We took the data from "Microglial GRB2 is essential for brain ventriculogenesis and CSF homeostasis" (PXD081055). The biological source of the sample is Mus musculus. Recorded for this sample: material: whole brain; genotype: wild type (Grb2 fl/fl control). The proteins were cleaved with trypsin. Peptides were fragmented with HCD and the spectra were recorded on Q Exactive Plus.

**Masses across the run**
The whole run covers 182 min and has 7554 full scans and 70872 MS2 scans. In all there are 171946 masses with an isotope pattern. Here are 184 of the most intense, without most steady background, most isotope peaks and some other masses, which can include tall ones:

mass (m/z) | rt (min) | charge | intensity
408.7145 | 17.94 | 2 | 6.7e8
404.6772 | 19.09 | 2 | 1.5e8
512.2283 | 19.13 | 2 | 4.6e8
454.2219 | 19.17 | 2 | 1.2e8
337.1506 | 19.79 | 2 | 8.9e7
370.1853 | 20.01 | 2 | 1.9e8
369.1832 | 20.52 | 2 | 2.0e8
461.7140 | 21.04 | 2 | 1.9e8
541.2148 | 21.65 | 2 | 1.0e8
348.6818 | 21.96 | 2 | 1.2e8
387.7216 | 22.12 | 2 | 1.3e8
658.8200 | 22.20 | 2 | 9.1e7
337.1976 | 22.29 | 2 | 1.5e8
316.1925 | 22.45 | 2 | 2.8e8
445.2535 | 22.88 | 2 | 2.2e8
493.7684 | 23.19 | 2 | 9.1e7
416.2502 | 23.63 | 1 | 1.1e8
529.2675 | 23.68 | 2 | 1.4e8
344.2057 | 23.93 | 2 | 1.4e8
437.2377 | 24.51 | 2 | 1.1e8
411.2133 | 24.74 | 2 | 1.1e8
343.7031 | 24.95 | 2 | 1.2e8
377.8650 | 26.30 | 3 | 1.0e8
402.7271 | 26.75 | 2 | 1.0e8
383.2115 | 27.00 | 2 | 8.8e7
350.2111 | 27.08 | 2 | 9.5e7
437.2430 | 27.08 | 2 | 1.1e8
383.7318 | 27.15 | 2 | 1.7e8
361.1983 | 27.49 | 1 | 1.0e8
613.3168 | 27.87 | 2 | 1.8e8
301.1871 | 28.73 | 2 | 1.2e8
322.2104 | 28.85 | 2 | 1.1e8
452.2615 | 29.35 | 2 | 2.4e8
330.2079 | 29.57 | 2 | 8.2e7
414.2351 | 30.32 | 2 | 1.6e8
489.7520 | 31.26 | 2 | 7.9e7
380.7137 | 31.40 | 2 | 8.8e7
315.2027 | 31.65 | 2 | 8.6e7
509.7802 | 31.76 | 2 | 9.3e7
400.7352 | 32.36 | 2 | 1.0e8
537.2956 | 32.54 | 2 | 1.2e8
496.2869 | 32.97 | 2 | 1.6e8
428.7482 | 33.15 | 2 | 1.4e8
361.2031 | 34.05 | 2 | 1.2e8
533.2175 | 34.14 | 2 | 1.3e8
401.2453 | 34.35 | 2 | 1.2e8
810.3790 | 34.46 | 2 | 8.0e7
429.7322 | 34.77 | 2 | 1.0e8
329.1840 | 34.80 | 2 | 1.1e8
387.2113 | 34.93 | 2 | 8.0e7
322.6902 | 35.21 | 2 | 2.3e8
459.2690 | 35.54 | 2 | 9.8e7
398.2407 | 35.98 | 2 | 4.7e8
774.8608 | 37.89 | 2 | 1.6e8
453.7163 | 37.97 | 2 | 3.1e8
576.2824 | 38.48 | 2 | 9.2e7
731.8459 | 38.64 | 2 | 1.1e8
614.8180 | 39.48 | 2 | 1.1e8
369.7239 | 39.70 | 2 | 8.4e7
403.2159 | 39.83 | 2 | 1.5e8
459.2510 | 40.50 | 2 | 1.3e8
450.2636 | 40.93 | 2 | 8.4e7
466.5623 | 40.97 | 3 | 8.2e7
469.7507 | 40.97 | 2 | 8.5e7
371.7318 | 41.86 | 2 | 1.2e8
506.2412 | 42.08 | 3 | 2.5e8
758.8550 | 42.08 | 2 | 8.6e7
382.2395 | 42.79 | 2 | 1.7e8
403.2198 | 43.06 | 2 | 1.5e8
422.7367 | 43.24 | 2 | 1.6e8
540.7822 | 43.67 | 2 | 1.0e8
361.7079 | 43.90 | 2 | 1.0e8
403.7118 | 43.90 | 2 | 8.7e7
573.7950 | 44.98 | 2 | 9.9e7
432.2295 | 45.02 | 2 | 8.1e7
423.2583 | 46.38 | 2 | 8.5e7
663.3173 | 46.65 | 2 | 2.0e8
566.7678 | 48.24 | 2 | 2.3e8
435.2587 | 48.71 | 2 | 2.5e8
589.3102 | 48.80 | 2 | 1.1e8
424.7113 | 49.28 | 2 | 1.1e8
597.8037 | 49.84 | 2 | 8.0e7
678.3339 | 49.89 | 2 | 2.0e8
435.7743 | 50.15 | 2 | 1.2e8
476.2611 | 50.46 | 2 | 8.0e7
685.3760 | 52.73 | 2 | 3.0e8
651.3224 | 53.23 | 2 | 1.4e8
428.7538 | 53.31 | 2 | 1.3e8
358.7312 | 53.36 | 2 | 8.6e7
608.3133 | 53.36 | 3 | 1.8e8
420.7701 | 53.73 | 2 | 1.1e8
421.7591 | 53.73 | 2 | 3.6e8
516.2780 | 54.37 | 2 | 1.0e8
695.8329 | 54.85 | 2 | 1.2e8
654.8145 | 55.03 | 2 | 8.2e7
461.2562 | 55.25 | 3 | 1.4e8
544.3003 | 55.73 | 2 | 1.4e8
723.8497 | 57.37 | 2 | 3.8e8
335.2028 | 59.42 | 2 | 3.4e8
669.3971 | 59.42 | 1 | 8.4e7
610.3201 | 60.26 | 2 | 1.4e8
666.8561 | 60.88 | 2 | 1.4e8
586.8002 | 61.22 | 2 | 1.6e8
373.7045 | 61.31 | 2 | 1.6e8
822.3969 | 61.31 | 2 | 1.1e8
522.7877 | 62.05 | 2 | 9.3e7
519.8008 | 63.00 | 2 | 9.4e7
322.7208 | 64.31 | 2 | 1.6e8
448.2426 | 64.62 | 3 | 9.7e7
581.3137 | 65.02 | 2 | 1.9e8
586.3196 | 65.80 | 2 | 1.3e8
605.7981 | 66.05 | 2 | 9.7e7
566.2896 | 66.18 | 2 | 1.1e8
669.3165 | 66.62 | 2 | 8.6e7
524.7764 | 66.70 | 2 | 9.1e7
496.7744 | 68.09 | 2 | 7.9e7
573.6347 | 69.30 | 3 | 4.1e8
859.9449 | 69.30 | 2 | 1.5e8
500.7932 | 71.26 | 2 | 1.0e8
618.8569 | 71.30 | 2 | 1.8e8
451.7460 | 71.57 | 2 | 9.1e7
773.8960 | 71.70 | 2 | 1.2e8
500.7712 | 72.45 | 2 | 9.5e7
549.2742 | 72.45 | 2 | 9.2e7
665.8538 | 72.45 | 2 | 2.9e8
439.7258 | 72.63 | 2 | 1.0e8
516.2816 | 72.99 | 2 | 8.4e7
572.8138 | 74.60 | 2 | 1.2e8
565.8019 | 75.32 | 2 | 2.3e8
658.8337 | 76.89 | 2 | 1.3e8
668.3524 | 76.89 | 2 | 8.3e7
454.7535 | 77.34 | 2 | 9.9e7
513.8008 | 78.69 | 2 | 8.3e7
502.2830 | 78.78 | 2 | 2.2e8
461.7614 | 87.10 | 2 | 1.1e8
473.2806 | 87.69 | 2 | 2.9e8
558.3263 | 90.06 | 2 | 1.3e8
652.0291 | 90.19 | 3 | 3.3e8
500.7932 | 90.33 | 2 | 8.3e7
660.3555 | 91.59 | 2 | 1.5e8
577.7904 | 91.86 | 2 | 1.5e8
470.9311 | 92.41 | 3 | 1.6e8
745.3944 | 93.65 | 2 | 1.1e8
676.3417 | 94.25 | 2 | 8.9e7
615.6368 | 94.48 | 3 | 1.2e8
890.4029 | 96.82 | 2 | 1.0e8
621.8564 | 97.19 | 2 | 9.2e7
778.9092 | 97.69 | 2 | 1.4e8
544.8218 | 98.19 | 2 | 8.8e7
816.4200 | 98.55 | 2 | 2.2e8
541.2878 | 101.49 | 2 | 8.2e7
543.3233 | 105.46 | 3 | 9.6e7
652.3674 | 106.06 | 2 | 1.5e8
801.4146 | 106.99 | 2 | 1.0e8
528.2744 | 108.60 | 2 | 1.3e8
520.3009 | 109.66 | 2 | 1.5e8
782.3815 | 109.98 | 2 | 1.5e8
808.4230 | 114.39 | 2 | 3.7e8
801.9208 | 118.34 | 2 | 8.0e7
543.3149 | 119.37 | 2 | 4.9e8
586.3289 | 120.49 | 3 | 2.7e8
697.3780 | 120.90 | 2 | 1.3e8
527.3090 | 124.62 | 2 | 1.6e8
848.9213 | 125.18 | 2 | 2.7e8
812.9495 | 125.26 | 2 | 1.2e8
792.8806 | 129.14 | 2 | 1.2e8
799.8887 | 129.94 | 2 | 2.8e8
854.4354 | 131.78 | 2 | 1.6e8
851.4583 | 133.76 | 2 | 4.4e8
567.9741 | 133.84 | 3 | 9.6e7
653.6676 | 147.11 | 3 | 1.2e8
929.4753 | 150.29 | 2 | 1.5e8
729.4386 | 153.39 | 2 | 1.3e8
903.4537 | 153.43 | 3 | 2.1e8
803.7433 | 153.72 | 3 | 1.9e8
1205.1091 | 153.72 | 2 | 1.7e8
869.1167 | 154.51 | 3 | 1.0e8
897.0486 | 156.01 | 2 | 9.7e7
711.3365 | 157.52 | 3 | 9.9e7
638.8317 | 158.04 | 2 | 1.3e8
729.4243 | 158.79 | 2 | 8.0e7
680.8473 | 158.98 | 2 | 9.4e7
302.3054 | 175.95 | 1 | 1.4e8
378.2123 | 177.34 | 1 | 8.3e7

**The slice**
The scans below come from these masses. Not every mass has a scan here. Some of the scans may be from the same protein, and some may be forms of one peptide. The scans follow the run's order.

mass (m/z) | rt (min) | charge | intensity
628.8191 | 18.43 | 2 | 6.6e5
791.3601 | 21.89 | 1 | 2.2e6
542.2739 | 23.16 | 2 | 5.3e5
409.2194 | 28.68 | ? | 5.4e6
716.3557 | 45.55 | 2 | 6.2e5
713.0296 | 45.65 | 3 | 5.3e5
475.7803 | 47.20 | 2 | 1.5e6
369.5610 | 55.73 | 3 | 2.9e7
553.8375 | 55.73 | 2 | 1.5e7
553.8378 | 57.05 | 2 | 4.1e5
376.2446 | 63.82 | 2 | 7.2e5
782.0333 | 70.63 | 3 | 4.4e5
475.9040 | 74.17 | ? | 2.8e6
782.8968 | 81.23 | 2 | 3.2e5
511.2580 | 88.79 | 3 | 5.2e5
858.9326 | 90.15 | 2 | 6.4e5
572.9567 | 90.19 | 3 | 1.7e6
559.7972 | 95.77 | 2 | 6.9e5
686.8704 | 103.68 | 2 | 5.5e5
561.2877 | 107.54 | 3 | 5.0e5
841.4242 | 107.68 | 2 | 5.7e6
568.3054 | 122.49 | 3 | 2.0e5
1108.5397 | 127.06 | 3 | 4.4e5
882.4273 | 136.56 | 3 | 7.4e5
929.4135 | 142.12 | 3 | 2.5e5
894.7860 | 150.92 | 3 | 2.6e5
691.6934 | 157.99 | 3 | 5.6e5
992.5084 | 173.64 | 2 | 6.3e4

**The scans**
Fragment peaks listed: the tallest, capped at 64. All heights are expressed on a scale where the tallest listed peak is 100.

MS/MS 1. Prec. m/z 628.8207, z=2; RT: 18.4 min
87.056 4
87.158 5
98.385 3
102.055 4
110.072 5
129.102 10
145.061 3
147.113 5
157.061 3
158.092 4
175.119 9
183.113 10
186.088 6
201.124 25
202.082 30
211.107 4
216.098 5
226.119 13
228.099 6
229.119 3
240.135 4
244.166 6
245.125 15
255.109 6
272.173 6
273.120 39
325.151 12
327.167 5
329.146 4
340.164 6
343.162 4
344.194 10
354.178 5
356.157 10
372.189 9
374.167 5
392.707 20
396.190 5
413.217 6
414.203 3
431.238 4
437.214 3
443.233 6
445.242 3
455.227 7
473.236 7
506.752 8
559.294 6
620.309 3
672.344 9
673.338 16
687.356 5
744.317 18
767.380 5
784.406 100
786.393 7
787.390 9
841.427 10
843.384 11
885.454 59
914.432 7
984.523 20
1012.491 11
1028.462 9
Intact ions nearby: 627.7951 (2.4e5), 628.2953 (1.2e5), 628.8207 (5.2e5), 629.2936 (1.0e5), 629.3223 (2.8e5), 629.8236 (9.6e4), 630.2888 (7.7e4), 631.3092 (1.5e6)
Peak assignments: y1 175.119, y3 431.238, y4 559.294, y5 687.356, y6 784.406, y6(2+) 392.707, y7 885.454, y7(2+) 443.233, y8 984.523, b2 145.061, b3 202.082, b4 273.120, b5 372.189, b6 473.236, y1-NH3 158.092, y6-NH3 767.380, b4-H2O 255.109, b5-H2O 354.178, b6-H2O 455.227, a4 245.125, a5 344.194, a6 445.242, precursor-NH3(2+) 620.309, internal VT-H2O 183.113, internal GGA 186.088, internal VT 201.124, internal PQ 226.119, internal TPQ 327.167
Rank 1: SGGAVTPQQQQR - high, 99%

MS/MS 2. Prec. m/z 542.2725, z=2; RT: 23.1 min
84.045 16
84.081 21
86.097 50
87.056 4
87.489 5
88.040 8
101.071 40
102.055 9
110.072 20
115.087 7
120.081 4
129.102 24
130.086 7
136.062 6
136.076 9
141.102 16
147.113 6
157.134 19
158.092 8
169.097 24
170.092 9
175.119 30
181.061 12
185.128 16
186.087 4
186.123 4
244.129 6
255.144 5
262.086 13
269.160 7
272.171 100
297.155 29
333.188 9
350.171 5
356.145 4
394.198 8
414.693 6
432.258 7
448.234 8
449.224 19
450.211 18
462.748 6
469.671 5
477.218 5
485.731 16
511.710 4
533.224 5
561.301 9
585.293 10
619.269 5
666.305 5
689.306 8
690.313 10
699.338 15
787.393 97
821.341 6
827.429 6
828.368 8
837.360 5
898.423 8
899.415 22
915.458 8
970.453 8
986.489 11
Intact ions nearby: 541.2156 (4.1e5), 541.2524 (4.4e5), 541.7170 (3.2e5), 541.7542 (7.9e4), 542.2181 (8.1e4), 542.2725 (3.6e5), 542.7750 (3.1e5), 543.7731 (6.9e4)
Peak assignments: y1 175.119, y3 448.234, y4 585.293, y5 699.338, y5(2+) 350.171, y6(2+) 414.693, y7 899.415, y7(2+) 450.211, y8 970.453, y8(2+) 485.731, b2 185.128, y1-NH3 158.092, y8-NH3(2+) 477.218, a2 157.134, immonium E-H2O 84.045, immonium L/I 86.097, immonium N 87.056, immonium E 102.055, immonium H 110.072
Rank 1: LAAENHC(+57.02)LR - high, 99%

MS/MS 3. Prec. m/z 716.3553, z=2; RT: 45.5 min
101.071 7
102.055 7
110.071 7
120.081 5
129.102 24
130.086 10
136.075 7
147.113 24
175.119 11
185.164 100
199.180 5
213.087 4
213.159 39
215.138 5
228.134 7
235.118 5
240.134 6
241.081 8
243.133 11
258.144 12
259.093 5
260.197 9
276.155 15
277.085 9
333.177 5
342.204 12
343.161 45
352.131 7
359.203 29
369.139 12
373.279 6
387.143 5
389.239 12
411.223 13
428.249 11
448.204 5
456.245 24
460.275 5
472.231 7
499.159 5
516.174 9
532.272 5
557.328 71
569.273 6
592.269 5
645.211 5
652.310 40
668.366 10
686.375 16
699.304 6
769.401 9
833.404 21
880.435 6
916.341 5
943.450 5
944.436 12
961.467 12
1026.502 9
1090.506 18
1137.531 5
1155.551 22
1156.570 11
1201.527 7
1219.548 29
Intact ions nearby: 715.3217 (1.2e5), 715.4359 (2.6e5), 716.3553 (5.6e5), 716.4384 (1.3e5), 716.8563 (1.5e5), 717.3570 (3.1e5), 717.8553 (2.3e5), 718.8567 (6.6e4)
Peak assignments: y1 147.113, y2 276.155, y3 389.239, y4 460.275, y5 557.328, y6 686.375, y7 833.404, y8 961.467, y9 1090.506, y10 1219.548, b2 213.159, b3 342.204, y1-H2O 129.102, y1-NH3 130.086, y2-H2O 258.144, y6-H2O 668.366, y8-H2O 943.450, y8-NH3 944.436, y8-H2O(2+) 472.231, y9-CH4SO 1026.502, y10-CH4SO 1155.551, y10-H2O 1201.527, a2 185.164, internal IE-CO 215.138, internal EE-H2O 241.081, internal IE 243.133, internal EE 259.093, internal M(+15.99)E 277.085, internal EPAL 411.223, immonium Q 101.071, immonium E 102.055
Rank 1: VIEEQM(+15.99)EPALEK - high, 99%

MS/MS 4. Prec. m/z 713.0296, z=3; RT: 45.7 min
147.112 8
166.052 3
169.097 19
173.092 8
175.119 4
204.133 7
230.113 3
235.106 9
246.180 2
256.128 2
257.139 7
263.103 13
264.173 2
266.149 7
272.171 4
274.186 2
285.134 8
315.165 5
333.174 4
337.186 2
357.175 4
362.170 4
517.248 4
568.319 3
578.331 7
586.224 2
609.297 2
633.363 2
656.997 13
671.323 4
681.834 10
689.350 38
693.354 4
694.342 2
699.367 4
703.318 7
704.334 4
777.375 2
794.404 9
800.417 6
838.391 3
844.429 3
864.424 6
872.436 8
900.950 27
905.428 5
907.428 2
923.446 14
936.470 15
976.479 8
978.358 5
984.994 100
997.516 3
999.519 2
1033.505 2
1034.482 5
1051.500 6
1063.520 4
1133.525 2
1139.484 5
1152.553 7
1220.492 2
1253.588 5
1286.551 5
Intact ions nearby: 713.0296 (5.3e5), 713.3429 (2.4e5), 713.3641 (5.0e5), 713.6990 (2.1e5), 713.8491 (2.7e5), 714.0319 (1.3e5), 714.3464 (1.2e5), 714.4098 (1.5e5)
Peak assignments: y1 175.119, y2 272.171, y4(2+) 264.173, y18(2+) 800.417, y20(2+) 872.436, y21(2+) 900.950, y22(2+) 936.470, y23(2+) 984.994, y23(3+) 656.997, y24(3+) 689.350, b2 169.097, b3 266.149, b4 337.186, y23-NH3(2+) 976.479, internal SAA 230.113
Rank 1: APPAGGSGSSAAAAAAAGGTEVRPR - fairly high, 90%

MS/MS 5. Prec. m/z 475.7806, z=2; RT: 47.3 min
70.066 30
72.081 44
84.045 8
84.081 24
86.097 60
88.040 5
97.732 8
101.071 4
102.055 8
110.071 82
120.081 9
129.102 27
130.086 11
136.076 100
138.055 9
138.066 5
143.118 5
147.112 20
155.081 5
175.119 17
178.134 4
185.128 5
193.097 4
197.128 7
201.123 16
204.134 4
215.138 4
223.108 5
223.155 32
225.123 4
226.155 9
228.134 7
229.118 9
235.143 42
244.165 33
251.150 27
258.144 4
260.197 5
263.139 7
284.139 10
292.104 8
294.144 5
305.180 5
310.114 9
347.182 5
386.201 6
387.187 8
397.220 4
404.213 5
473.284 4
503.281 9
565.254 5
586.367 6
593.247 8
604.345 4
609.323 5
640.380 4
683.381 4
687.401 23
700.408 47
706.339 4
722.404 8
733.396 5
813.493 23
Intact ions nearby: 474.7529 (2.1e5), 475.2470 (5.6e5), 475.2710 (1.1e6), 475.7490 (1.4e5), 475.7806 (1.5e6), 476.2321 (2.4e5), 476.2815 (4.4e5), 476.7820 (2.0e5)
Peak assignments: y1 175.119, y4 473.284, y5 586.367, y6 700.408, y7 813.493, b2 251.150, y6-NH3 683.381, b3-H2O 347.182, a2 223.155, immonium L/I 86.097, immonium H 110.071
Rank 1: HLNINAIR - high, 99%

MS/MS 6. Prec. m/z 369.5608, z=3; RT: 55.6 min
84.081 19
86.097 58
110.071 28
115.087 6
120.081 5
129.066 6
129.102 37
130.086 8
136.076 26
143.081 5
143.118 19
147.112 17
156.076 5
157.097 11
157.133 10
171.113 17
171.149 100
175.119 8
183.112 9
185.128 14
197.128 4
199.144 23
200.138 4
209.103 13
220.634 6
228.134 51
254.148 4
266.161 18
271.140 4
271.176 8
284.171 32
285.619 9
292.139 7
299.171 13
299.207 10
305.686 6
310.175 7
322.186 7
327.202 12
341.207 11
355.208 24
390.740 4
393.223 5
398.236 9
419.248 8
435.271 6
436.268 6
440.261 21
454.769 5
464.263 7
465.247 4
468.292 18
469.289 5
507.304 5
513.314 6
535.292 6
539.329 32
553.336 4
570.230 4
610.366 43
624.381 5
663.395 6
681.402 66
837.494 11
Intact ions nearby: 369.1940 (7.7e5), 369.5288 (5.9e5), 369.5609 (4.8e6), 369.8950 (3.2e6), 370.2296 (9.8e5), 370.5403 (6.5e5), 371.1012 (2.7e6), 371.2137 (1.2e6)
Peak assignments: y1 147.112, y2 284.171, y3 355.208, y4 468.292, y5 539.329, y6 610.366, y6(2+) 305.686, y7 681.402, y7(2+) 341.207, y8(2+) 390.740, y9 837.494, y9(2+) 419.248, y10(2+) 454.769, b2 199.144, b4 327.202, y1-H2O 129.102, y1-NH3 130.086, y2-H2O 266.161, a2 171.149, a4 299.207, internal AA-CO 115.087, internal AG 129.066, internal AA 143.081, internal VA-CO 143.118, internal GV 157.097, internal AL-CO 157.133, internal VA 171.113, internal AL 185.128, internal AH 209.103, internal VAG 228.134, internal AGVA 299.171, internal LAH 322.186, internal ALAH 393.223, immonium K-NH3 84.081, immonium L/I 86.097, immonium H 110.071
Rank 1: VVAGVAAALAHK - high, 99%

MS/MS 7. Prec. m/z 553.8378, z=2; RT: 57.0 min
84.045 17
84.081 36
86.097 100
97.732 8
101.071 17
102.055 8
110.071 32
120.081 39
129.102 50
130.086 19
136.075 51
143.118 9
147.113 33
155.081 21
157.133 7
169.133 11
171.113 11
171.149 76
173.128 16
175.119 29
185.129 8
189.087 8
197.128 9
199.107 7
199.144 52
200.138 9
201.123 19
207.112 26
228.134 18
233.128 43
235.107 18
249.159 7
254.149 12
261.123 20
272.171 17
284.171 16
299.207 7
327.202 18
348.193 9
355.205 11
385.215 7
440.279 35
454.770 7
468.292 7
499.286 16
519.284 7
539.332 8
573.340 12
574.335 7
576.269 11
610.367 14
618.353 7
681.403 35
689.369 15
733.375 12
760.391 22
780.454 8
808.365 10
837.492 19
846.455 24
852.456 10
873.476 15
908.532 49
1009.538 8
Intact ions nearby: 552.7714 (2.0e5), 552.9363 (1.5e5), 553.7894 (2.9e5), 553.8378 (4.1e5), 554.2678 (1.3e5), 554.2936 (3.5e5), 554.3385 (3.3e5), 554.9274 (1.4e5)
Same neutral mass as scan 6, at another charge. The peaks in common include that scan's y2, y3, y4, y5, y6, y7, y9 and y10(2+).
Peak assignments: y1 147.113, y2 284.171, y3 355.205, y4 468.292, y5 539.332, y6 610.367, y7 681.403, y9 837.492, y10 908.532, y10(2+) 454.770, b2 199.144, b4 327.202, y1-H2O 129.102, y1-NH3 130.086, a2 171.149, a4 299.207, internal VAG 228.134, immonium K-NH3 84.081, immonium L/I 86.097, immonium H 110.071
Rank 1: VVAGVAAALAHK - high, 99%

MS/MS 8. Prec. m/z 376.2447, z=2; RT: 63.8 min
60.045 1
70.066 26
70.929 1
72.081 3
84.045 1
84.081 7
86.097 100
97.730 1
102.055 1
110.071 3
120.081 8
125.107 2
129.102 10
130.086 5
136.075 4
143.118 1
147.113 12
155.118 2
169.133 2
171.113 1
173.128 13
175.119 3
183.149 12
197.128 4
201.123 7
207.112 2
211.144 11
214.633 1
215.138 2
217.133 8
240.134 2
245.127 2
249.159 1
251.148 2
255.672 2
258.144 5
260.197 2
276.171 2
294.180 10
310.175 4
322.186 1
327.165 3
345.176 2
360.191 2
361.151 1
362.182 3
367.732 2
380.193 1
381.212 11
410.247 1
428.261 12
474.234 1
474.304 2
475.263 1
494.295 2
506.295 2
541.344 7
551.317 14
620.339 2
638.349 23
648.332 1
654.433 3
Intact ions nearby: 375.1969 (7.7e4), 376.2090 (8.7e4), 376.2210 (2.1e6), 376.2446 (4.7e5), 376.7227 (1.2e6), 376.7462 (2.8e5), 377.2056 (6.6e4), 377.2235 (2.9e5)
Peak assignments: y1 175.119, y4 428.261, y4(2+) 214.633, y5 541.344, y6 654.433, b2 211.144, y4-H2O 410.247, a2 183.149, precursor-NH3(2+) 367.732, internal PV-CO 169.133, internal PV 197.128, immonium P 70.066, immonium V 72.081, immonium L/I 86.097
Rank 1: PLLPVGR - very low, 35%

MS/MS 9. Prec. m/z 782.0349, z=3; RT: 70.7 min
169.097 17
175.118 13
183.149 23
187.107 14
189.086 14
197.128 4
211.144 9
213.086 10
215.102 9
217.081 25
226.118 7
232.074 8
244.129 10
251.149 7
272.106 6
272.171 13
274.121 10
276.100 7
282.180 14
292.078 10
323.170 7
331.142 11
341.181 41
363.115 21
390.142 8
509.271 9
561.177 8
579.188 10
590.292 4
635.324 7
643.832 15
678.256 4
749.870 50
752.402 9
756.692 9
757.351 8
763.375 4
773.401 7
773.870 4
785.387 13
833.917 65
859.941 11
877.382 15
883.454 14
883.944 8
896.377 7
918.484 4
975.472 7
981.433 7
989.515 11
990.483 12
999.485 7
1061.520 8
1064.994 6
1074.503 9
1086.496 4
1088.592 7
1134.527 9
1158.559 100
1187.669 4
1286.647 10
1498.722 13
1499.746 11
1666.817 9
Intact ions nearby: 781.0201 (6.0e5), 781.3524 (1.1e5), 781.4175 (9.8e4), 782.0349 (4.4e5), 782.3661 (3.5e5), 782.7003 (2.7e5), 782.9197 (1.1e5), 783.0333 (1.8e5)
Peak assignments: y1 175.118, y7 877.382, y8 990.483, y9 1061.520, y10 1158.559, y11 1286.647, y11(2+) 643.832, y13 1498.722, y13(2+) 749.870, y14(2+) 785.387, y15 1666.817, y15(2+) 833.917, y16(2+) 883.454, b2 217.081, b5 579.188, b6 678.256, y11-NH3(2+) 635.324, b5-H2O 561.177, a2 189.086, internal PA 169.097, internal VP 197.128, internal PD 213.086, internal C(+57.02)A 232.074, internal DK 244.129, internal PAL 282.180, internal MC(+57.02) 292.078, internal C(+57.02)AV 331.142, internal PDK 341.181, internal MC(+57.02)A 363.115, internal PAPDK 509.271
Rank 1: SEMC(+57.02)AVPAPDKPALSEEEVER - high, 99%

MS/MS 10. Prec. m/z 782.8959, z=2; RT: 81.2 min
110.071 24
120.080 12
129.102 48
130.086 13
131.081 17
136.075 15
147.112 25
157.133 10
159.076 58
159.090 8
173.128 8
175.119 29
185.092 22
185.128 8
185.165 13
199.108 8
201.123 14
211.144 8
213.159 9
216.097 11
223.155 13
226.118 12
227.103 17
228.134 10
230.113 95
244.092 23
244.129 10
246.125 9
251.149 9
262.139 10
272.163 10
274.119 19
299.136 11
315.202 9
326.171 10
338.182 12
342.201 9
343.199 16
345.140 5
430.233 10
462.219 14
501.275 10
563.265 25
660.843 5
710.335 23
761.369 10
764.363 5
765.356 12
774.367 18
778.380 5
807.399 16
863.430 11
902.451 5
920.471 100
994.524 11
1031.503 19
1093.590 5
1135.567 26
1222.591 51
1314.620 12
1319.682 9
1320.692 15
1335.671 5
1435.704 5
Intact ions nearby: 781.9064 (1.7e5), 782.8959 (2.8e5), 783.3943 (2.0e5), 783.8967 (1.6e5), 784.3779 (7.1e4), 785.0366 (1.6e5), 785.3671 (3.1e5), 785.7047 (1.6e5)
Peak assignments: y1 147.112, y2 262.139, y4 462.219, y5 563.265, y6 710.335, y8 920.471, y10 1135.567, y11 1222.591, y12 1335.671, b2 159.076, b3 230.113, b4 343.199, b5 430.233, y1-H2O 129.102, y1-NH3 130.086, y2-H2O 244.129, y9-NH3 1031.503, a2 131.081, a4 315.202, internal AL-CO 157.133, internal LS-CO 173.128, internal AL 185.128, internal LS 201.123, internal PL 211.144, internal SQ 216.097, internal QP 226.118, immonium F 120.080
Rank 1: SAALSSQPLFTAEDK - high, 99%

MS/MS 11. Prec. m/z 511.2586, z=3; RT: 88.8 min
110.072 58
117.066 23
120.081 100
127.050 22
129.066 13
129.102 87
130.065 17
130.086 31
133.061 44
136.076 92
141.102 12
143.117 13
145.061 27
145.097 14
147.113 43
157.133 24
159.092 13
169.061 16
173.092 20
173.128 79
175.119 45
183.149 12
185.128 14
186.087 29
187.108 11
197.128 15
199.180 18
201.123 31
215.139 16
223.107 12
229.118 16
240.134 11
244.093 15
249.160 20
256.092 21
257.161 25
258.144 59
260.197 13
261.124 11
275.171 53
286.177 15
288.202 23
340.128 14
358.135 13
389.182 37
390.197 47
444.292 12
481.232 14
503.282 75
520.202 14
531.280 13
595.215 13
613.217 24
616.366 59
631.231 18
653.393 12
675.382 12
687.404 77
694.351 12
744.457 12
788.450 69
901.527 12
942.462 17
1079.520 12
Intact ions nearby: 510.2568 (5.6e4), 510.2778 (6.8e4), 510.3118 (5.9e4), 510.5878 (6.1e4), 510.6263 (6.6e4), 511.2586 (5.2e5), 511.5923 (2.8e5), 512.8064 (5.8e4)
Peak assignments: y1 147.113, y2 275.171, y3 390.197, y4 503.282, y5 616.366, y6 687.404, y7 788.450, y8 901.527, y13(2+) 694.351, b2 145.061, b7 631.231, y1-H2O 129.102, y1-NH3 130.086, y2-H2O 257.161, y2-NH3 258.144, b2-H2O 127.050, b3-H2O 256.092, b7-H2O 613.217, a2 117.066, internal ITA 286.177, internal GDGQ 358.135
Rank 1: GSEGDGQITAILDQK - high, 99%

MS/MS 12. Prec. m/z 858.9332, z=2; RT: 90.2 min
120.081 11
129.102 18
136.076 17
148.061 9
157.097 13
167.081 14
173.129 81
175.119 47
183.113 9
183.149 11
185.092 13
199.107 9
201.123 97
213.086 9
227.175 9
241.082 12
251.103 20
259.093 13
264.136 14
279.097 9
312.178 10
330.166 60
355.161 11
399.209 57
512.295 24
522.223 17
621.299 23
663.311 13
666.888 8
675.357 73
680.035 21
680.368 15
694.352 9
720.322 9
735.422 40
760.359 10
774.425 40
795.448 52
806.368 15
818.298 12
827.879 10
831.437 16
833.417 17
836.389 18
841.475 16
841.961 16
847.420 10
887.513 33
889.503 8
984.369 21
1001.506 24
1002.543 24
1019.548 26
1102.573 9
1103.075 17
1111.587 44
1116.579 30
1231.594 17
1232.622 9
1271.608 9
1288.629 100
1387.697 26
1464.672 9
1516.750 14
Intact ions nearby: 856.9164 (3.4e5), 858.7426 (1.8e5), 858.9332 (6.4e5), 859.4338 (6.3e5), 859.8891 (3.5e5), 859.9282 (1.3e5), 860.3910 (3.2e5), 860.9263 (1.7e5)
Peak assignments: y1 175.119, y2 312.178, y3 399.209, y4 512.295, y5 675.357, y6 774.425, y7 887.513, y8 1002.543, y9 1116.579, y11 1288.629, y12 1387.697, y12(2+) 694.352, y13 1516.750, b2 201.123, b3 330.166, y11-NH3 1271.608, b2-H2O 183.113, a2 173.129, internal VG-CO 129.102, internal VG 157.097, immonium Y 136.076
Rank 1: SLEVGDNDLVYISHR - high, 99%

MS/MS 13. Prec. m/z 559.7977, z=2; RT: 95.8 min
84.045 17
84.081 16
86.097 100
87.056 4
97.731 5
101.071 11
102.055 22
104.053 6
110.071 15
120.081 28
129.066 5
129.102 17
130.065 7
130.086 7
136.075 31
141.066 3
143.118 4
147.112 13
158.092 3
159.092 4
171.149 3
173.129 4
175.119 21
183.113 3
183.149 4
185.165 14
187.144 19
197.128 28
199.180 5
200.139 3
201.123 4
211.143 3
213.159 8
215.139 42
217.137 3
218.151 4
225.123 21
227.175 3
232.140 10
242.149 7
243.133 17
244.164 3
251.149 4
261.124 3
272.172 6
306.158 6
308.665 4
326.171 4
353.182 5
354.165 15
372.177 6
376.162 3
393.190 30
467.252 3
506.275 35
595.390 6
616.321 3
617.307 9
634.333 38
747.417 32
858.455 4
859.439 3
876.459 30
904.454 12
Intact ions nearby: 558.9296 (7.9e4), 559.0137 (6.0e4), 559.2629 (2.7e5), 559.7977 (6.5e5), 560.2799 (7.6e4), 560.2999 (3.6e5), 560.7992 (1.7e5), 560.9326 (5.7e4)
Peak assignments: y1 175.119, y2 306.158, y3 393.190, y4 506.275, y5 634.333, y6 747.417, y7 876.459, b2 243.133, b3 372.177, y1-NH3 158.092, y3-NH3 376.162, y5-H2O 616.321, y5-NH3 617.307, y5-H2O(2+) 308.665, y7-H2O 858.455, y7-NH3 859.439, b2-H2O 225.123, b3-H2O 354.165, b4-H2O 467.252, a1 102.055, a2 215.139, internal IS-CO 173.129, internal IS-H2O 183.113, internal IS 201.123, internal LQ 242.149, immonium E-H2O 84.045, immonium L/I 86.097, immonium Q 101.071, immonium M 104.053
Rank 1: ELELQISMR - high, 99%

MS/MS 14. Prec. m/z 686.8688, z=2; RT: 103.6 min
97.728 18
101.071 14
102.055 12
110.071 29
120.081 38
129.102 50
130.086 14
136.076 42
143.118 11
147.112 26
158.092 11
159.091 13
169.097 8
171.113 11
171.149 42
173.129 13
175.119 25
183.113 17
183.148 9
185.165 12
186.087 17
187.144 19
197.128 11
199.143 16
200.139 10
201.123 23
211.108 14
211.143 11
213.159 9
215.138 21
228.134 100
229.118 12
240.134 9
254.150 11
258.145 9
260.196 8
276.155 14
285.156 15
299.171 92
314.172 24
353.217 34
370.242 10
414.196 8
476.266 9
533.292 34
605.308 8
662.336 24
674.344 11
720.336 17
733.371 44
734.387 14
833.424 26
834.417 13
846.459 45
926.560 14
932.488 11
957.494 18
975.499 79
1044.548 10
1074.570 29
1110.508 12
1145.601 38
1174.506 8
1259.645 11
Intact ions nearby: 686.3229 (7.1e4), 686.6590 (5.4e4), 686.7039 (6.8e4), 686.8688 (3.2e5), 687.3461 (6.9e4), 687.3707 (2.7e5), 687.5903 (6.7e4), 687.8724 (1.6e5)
Peak assignments: y1 147.112, y2 276.155, y4 476.266, y5 533.292, y6 662.336, y7 733.371, y8 846.459, y9 975.499, y10 1074.570, y11 1145.601, y12 1259.645, b2 228.134, b3 299.171, y1-H2O 129.102, y1-NH3 130.086, y2-H2O 258.145, y9-H2O 957.494, b2-NH3 211.108, a2 200.139, internal AV-CO 143.118, internal NA-CO 158.092, internal AV 171.113, internal SL-CO 173.129, internal SL-H2O 183.113, internal NA 186.087, internal SL 201.123, internal VE 229.118, internal NAV 285.156, internal ELA 314.172, internal NAVE 414.196, immonium E 102.055
Rank 1: INAVELAEGSLEK - high, 99%

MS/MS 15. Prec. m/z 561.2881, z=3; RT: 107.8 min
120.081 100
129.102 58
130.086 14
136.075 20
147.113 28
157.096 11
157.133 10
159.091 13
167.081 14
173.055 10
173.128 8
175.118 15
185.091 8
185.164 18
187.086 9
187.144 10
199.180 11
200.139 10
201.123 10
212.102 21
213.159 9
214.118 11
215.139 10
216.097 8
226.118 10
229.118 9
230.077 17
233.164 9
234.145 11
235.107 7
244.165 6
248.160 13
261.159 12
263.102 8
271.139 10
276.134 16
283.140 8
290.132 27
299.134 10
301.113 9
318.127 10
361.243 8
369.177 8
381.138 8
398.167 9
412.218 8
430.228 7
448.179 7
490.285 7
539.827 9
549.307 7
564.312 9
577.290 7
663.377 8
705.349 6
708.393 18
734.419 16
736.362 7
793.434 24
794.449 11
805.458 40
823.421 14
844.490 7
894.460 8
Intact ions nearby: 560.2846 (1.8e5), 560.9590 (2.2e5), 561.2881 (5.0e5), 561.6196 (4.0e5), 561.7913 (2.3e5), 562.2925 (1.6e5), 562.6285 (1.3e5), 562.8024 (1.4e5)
Peak assignments: y1 147.113, y2 248.160, y3 361.243, y4 490.285, y6 708.393, y7 823.421, y7(2+) 412.218, y8 894.460, b2 201.123, b4 430.228, b5 577.290, y1-H2O 129.102, y1-NH3 130.086, a2 173.128, internal PNA 283.140, internal NAD 301.113, internal PNAD 398.167, internal NADF 448.179, immonium F 120.081
Rank 1: LSQTFPNADFAEITK - high, 99%

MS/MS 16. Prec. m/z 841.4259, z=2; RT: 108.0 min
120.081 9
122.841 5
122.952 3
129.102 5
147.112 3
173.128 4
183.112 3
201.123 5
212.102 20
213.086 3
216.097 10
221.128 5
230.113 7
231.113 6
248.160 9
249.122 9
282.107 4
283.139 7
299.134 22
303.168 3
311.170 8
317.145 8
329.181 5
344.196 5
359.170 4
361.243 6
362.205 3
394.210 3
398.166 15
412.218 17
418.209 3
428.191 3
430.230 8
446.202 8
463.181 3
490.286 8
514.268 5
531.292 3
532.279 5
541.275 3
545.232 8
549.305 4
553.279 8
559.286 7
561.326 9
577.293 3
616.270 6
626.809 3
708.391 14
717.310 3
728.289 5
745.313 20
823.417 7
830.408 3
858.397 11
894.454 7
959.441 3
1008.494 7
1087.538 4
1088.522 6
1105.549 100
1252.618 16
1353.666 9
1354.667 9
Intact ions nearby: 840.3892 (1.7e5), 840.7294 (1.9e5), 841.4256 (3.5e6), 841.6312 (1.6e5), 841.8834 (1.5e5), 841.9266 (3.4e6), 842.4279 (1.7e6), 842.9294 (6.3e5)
Same neutral mass as scan 15, in a different charge state and at about the same time. Shared peaks include that scan's b5, y1, y2, y3, y4, y6, y7 and y8.
Peak assignments: y1 147.112, y2 248.160, y3 361.243, y4 490.286, y5 561.326, y6 708.391, y7 823.417, y8 894.454, y9 1008.494, y10 1105.549, y10(2+) 553.279, y11 1252.618, y11(2+) 626.809, y12 1353.666, b2 201.123, b3 329.181, b4 430.230, b5 577.293, y1-H2O 129.102, y10-H2O 1087.538, y10-NH3 1088.522, b2-H2O 183.112, b3-H2O 311.170, b5-H2O 559.286, a2 173.128, a5 549.305, internal PN 212.102, internal SQ 216.097, internal TF-CO 221.128, internal QT 230.113, internal TF-H2O 231.113, internal TF 249.122, internal PNA 283.139, internal SQT-H2O 299.134, internal SQT 317.145, internal FPN 359.170, internal PNAD 398.166, internal DFAE 463.181, internal PNADF 545.232, internal PNADFA 616.270, immonium F 120.081, y12 M+1 1354.667
Rank 1: LSQTFPNADFAEITK - high, 99%

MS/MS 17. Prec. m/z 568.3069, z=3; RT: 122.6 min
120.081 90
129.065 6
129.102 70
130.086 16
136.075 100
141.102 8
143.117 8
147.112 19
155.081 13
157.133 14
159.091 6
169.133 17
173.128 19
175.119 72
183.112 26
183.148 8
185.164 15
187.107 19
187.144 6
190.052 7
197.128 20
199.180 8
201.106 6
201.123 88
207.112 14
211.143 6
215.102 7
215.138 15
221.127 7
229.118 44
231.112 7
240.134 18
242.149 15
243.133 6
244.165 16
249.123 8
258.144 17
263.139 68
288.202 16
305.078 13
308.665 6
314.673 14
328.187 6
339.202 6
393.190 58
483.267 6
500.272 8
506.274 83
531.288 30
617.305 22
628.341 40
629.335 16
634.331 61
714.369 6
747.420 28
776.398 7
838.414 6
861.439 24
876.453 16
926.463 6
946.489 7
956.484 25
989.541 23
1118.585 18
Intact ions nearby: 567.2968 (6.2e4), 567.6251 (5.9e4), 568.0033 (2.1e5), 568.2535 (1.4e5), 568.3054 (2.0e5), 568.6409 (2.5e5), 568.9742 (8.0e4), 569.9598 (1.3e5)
Relative to scan 13, the neutral mass is about 584.32 Da heavier. Shared peaks include that scan's y1, y3, y4, y5, y6 and y7. Shifted by that mass: that scan's b3 to 956.484 (b8 here).
Peak assignments: y1 175.119, y3 393.190, y4 506.274, y5 634.331, y6 747.420, y7 876.453, y8 989.541, y9 1118.585, b2 229.118, b3 328.187, b6 714.369, b8 956.484, y5-NH3 617.305, y5-H2O(2+) 308.665, a2 201.123, internal EKEL 500.272
Rank 1: LDVEKELELQISMR - high, 99%

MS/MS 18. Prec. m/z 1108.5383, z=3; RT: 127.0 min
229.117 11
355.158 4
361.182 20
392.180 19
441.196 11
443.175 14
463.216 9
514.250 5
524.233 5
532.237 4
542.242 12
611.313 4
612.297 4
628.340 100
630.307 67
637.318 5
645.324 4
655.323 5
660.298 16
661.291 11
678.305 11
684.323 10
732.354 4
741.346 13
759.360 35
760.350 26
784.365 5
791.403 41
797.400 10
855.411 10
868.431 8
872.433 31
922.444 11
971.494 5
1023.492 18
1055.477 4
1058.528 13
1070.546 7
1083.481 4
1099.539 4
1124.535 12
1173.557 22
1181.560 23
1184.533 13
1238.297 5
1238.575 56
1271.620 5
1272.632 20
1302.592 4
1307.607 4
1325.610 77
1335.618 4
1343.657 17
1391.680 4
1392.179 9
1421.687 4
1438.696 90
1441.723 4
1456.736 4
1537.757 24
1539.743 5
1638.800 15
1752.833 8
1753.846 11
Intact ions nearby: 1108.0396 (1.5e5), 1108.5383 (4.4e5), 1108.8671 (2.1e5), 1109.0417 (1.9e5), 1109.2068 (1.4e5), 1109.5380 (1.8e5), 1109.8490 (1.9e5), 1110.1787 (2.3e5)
Peak assignments: y5 630.307, y6 759.360, y7 872.433, y8 971.494, y9 1058.528, y10 1173.557, y11 1272.632, y12 1343.657, y13 1456.736, y16(2+) 922.444, y19(2+) 1070.546, y25(2+) 1391.680, b4 443.175, b5 542.242, b6 655.323, b7 784.365, b8 855.411, b10 1055.477, b11 1184.533, y5-H2O 612.297, y6-H2O 741.346, b5-H2O 524.233, b6-H2O 637.318, b14-NH3(2+) 732.354, b21-H2O(2+) 1124.535, a5 514.250, internal PEQ 355.158, internal PDEV 441.196, y25(2+) M+1 1392.179
Rank 1: TPDEVLEAEAEPKAEEELAVDSVLEPEQEK - high, 99%

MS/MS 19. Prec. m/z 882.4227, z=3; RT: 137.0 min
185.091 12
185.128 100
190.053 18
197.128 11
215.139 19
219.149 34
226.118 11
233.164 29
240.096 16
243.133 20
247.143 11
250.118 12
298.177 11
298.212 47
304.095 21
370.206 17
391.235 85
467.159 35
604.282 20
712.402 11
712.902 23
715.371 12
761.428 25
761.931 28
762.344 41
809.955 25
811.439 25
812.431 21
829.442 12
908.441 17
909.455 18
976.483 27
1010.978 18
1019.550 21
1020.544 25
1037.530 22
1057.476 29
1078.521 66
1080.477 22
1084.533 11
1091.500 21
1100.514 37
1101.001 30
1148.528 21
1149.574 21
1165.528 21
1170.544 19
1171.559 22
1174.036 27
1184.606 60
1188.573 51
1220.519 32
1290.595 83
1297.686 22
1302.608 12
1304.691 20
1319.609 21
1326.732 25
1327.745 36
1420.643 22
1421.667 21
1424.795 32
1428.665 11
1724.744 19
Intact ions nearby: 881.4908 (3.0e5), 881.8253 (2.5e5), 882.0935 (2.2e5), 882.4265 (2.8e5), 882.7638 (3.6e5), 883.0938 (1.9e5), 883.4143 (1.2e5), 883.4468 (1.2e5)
Peak assignments: y3 391.235, y9 1078.521, y11 1290.595, y18(2+) 1057.476, y19(2+) 1101.001, b2 185.128, b3 298.212, b9 976.483, y20-H2O(2+) 1165.528
Rank 1: ALLFSN(+0.98)NSQELHPDPFQAEDPFK - low, 40%; or ALLFSNN(+0.98)SQELHPDPFQAEDPFK - very low, 35%; or ALLFSNNSQ(+0.98)ELHPDPFQAEDPFK - very low, 5%

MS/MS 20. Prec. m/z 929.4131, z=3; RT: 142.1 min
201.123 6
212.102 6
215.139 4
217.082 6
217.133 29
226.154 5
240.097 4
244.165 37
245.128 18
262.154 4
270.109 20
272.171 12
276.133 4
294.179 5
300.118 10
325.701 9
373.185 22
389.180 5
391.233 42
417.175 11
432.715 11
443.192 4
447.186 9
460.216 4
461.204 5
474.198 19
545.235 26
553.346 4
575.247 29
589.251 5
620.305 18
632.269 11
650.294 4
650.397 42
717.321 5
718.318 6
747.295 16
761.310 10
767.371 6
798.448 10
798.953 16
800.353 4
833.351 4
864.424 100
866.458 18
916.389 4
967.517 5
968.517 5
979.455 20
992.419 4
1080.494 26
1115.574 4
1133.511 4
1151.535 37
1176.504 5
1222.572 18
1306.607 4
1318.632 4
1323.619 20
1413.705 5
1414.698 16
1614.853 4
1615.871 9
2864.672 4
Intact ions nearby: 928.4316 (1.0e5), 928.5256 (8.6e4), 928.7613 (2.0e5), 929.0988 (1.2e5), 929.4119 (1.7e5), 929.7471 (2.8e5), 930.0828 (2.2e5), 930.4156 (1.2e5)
Peak assignments: y2 294.179, y3 391.233, y6 620.305, y7 767.371, y8 864.424, y8(2+) 432.715, y9 979.455, y10 1080.494, y11 1151.535, y12 1222.572, y13 1323.619, b3 270.109, b4 417.175, b5 545.235, b6 632.269, b7 747.295, y13-NH3 1306.607, a4 389.180, internal SE 217.082, internal PF-CO 217.133, internal PF 245.128, internal FQ 276.133, internal SDP 300.118, internal PFQ 373.185, internal SDPF 447.186, internal PFQS 460.216, internal PFSE 461.204, internal PFGGD 474.198, internal PFQSD 575.247, internal PFSEQQ 717.321
Rank 1: GDPFQSDPFSEQQTAATDPFGGDPFK - high, 99%

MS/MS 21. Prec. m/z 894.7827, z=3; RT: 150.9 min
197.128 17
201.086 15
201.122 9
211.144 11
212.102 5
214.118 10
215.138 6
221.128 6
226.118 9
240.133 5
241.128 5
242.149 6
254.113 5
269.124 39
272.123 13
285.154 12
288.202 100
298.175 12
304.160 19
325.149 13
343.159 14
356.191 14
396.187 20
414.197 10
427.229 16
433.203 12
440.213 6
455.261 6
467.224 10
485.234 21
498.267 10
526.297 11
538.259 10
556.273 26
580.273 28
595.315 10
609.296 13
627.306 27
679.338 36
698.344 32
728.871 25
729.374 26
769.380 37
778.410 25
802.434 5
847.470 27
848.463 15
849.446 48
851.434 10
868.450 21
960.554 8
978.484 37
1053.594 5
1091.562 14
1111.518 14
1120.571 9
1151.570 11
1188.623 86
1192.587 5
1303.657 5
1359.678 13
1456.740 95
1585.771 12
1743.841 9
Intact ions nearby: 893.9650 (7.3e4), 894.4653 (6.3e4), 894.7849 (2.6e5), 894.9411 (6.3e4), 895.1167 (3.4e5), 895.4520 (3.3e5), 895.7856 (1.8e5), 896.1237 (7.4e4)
Peak assignments: y2 304.160, y3 433.203, y4 580.273, y5 679.338, y6 778.410, y7 849.446, y8 978.484, y9 1091.562, y10 1188.623, y12 1359.678, y13 1456.740, y13(2+) 728.871, y14 1585.771, y16 1743.841, b2 201.086, b3 272.123, b4 343.159, b5 414.197, b6 485.234, b7 556.273, b8 627.306, b9 698.344, b10 769.380, b11 868.450, b3-H2O 254.113, b4-H2O 325.149, b5-H2O 396.187, b6-H2O 467.224, b7-H2O 538.259, b8-H2O 609.296, internal PL 211.144, internal NP 212.102, internal AAA 214.118, internal AAV 242.149, internal PGN 269.124, internal AAAA 285.154, y13(2+) M+1 729.374
Rank 1: EAAAAAAAAAVASAEPGNPLEAVVFEER - high, 99%

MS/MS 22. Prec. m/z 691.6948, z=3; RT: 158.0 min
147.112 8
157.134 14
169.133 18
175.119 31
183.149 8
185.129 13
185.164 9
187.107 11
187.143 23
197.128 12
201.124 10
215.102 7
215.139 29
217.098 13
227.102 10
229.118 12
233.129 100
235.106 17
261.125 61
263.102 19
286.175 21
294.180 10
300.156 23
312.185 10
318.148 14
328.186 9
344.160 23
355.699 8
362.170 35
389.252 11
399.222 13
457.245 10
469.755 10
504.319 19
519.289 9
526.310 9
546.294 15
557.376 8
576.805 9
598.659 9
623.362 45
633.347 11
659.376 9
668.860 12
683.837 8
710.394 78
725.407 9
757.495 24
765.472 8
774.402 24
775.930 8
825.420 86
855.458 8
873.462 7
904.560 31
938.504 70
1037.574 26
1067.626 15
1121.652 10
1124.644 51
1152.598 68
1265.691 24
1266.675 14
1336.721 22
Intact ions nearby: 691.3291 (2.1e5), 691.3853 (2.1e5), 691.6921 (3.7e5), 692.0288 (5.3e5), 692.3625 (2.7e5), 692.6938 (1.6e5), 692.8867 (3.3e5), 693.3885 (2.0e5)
Peak assignments: y1 175.119, y3 389.252, y4 526.310, y5 623.362, y5(2+) 312.185, y6 710.394, y6(2+) 355.699, y7 825.420, y8 938.504, y8(2+) 469.755, y9 1037.574, y9(2+) 519.289, y10 1152.598, y10(2+) 576.805, y11 1265.691, y11(2+) 633.347, y12 1336.721, y12(2+) 668.860, y13(2+) 725.407, y14(2+) 775.930, b2 263.102, a2 235.106, internal LA-CO 157.134, internal LA 185.129, internal DV-CO 187.107, internal TL-CO 187.143, internal TL-H2O 197.128, internal ID-CO 201.124, internal DV 215.102, internal TL 215.139, internal ID 229.118, internal PY-CO 233.129, internal PY 261.125, internal TLA 286.175, internal AID 300.156, internal IDV 328.186, internal PYT-H2O 344.160, internal PYT 362.170, internal AIDV 399.222, internal PYTLA 546.294, internal PYTLAI 659.376
Rank 1: FDPYTLAIDVLDSPHTIR - high, 99%

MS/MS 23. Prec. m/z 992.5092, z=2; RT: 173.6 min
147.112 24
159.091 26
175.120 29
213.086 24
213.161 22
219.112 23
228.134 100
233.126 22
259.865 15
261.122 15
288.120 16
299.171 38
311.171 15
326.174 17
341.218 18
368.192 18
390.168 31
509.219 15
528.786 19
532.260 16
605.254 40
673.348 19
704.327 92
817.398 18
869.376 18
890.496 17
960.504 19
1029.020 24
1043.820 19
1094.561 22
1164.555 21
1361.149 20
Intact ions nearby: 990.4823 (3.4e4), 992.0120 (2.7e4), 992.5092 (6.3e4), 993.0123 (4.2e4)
Peak assignments: no assignments
Rank 1: no peptide assigned

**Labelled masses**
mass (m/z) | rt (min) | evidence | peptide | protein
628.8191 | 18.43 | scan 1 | SGGAVTPQQQQR | Adcy5
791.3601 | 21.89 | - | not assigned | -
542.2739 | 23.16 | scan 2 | LAAENHC(+57.02)LR | Adcy5 (or a close relative)
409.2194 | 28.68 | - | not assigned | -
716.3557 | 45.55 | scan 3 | VIEEQM(+15.99)EPALEK | Lrpprc
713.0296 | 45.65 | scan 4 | APPAGGSGSSAAAAAAAGGTEVRPR | Adcy5
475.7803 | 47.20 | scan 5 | HLNINAIR | Lingo1
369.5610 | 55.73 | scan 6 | VVAGVAAALAHK | Hbb-bs
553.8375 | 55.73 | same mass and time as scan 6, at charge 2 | VVAGVAAALAHK | Hbb-bs
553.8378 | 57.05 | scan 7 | VVAGVAAALAHK | Hbb-bs
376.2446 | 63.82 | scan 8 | PLLPVGR (only a guess) | Eif4g3, if the peptide is right
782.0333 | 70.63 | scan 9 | SEMC(+57.02)AVPAPDKPALSEEEVER | Eif4g3
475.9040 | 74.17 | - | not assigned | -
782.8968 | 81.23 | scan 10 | SAALSSQPLFTAEDK | Eif4g3
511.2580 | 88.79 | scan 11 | GSEGDGQITAILDQK | Rufy3
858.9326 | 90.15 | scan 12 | SLEVGDNDLVYISHR | Lingo1 (or a close relative)
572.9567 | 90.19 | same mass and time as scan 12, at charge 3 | SLEVGDNDLVYISHR | Lingo1 (or a close relative)
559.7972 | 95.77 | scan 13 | ELELQISMR | Rufy3
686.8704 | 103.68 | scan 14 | INAVELAEGSLEK | Tcp11l1
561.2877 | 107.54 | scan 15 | LSQTFPNADFAEITK | Alb
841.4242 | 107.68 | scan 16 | LSQTFPNADFAEITK | Alb
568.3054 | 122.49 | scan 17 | LDVEKELELQISMR | Rufy3
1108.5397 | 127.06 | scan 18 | TPDEVLEAEAEPKAEEELAVDSVLEPEQEK | Eif4g3
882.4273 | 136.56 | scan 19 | ALLFSN(+0.98)NSQELHPDPFQAEDPFK (site uncertain) | Eps15l1
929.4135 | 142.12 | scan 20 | GDPFQSDPFSEQQTAATDPFGGDPFK | Eps15l1
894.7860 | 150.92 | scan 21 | EAAAAAAAAAVASAEPGNPLEAVVFEER | Th
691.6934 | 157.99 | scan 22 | FDPYTLAIDVLDSPHTIR | Th
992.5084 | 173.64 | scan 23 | not assigned | -

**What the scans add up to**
- Scans 1, 2 and 4: 3 peptides of Adenylate cyclase type 5 (Adcy5, P84309). These scans cover residues 57-68, 131-155 and 505-513 of its 1262 residues. 1 of the peptides could also come from a close relative.
- Scans 5 and 12: 2 peptides of Leucine-rich repeat and immunoglobulin-like domain-containing nogo receptor-interacting protein 1 (Lingo1, Q9D1T0). These scans cover residues 165-179 and 218-225 of its 614 residues. 1 of the peptides could also come from a close relative.
- Scans 9, 10 and 18: 3 peptides of Eukaryotic translation initiation factor 4 gamma 3 (Eif4g3, Q80XI3). These scans cover residues 284-298, 513-542 and 1198-1218 of its 1579 residues. Scan 8 may belong here too.
- Scans 11, 13 and 17: 3 peptides of Protein RUFY3 (Rufy3, Q9D394). These scans cover residues 250-264 and 357-370 of its 469 residues.
- Scans 19 and 20: 2 peptides of Epidermal growth factor receptor substrate 15-like 1 (Eps15l1, Q60902). These scans cover residues 603-625 and 637-662 of its 907 residues.
- Scans 21 and 22: 2 peptides of Tyrosine 3-monooxygenase (Th, P24529). These scans cover residues 50-77 and 460-477 of its 498 residues.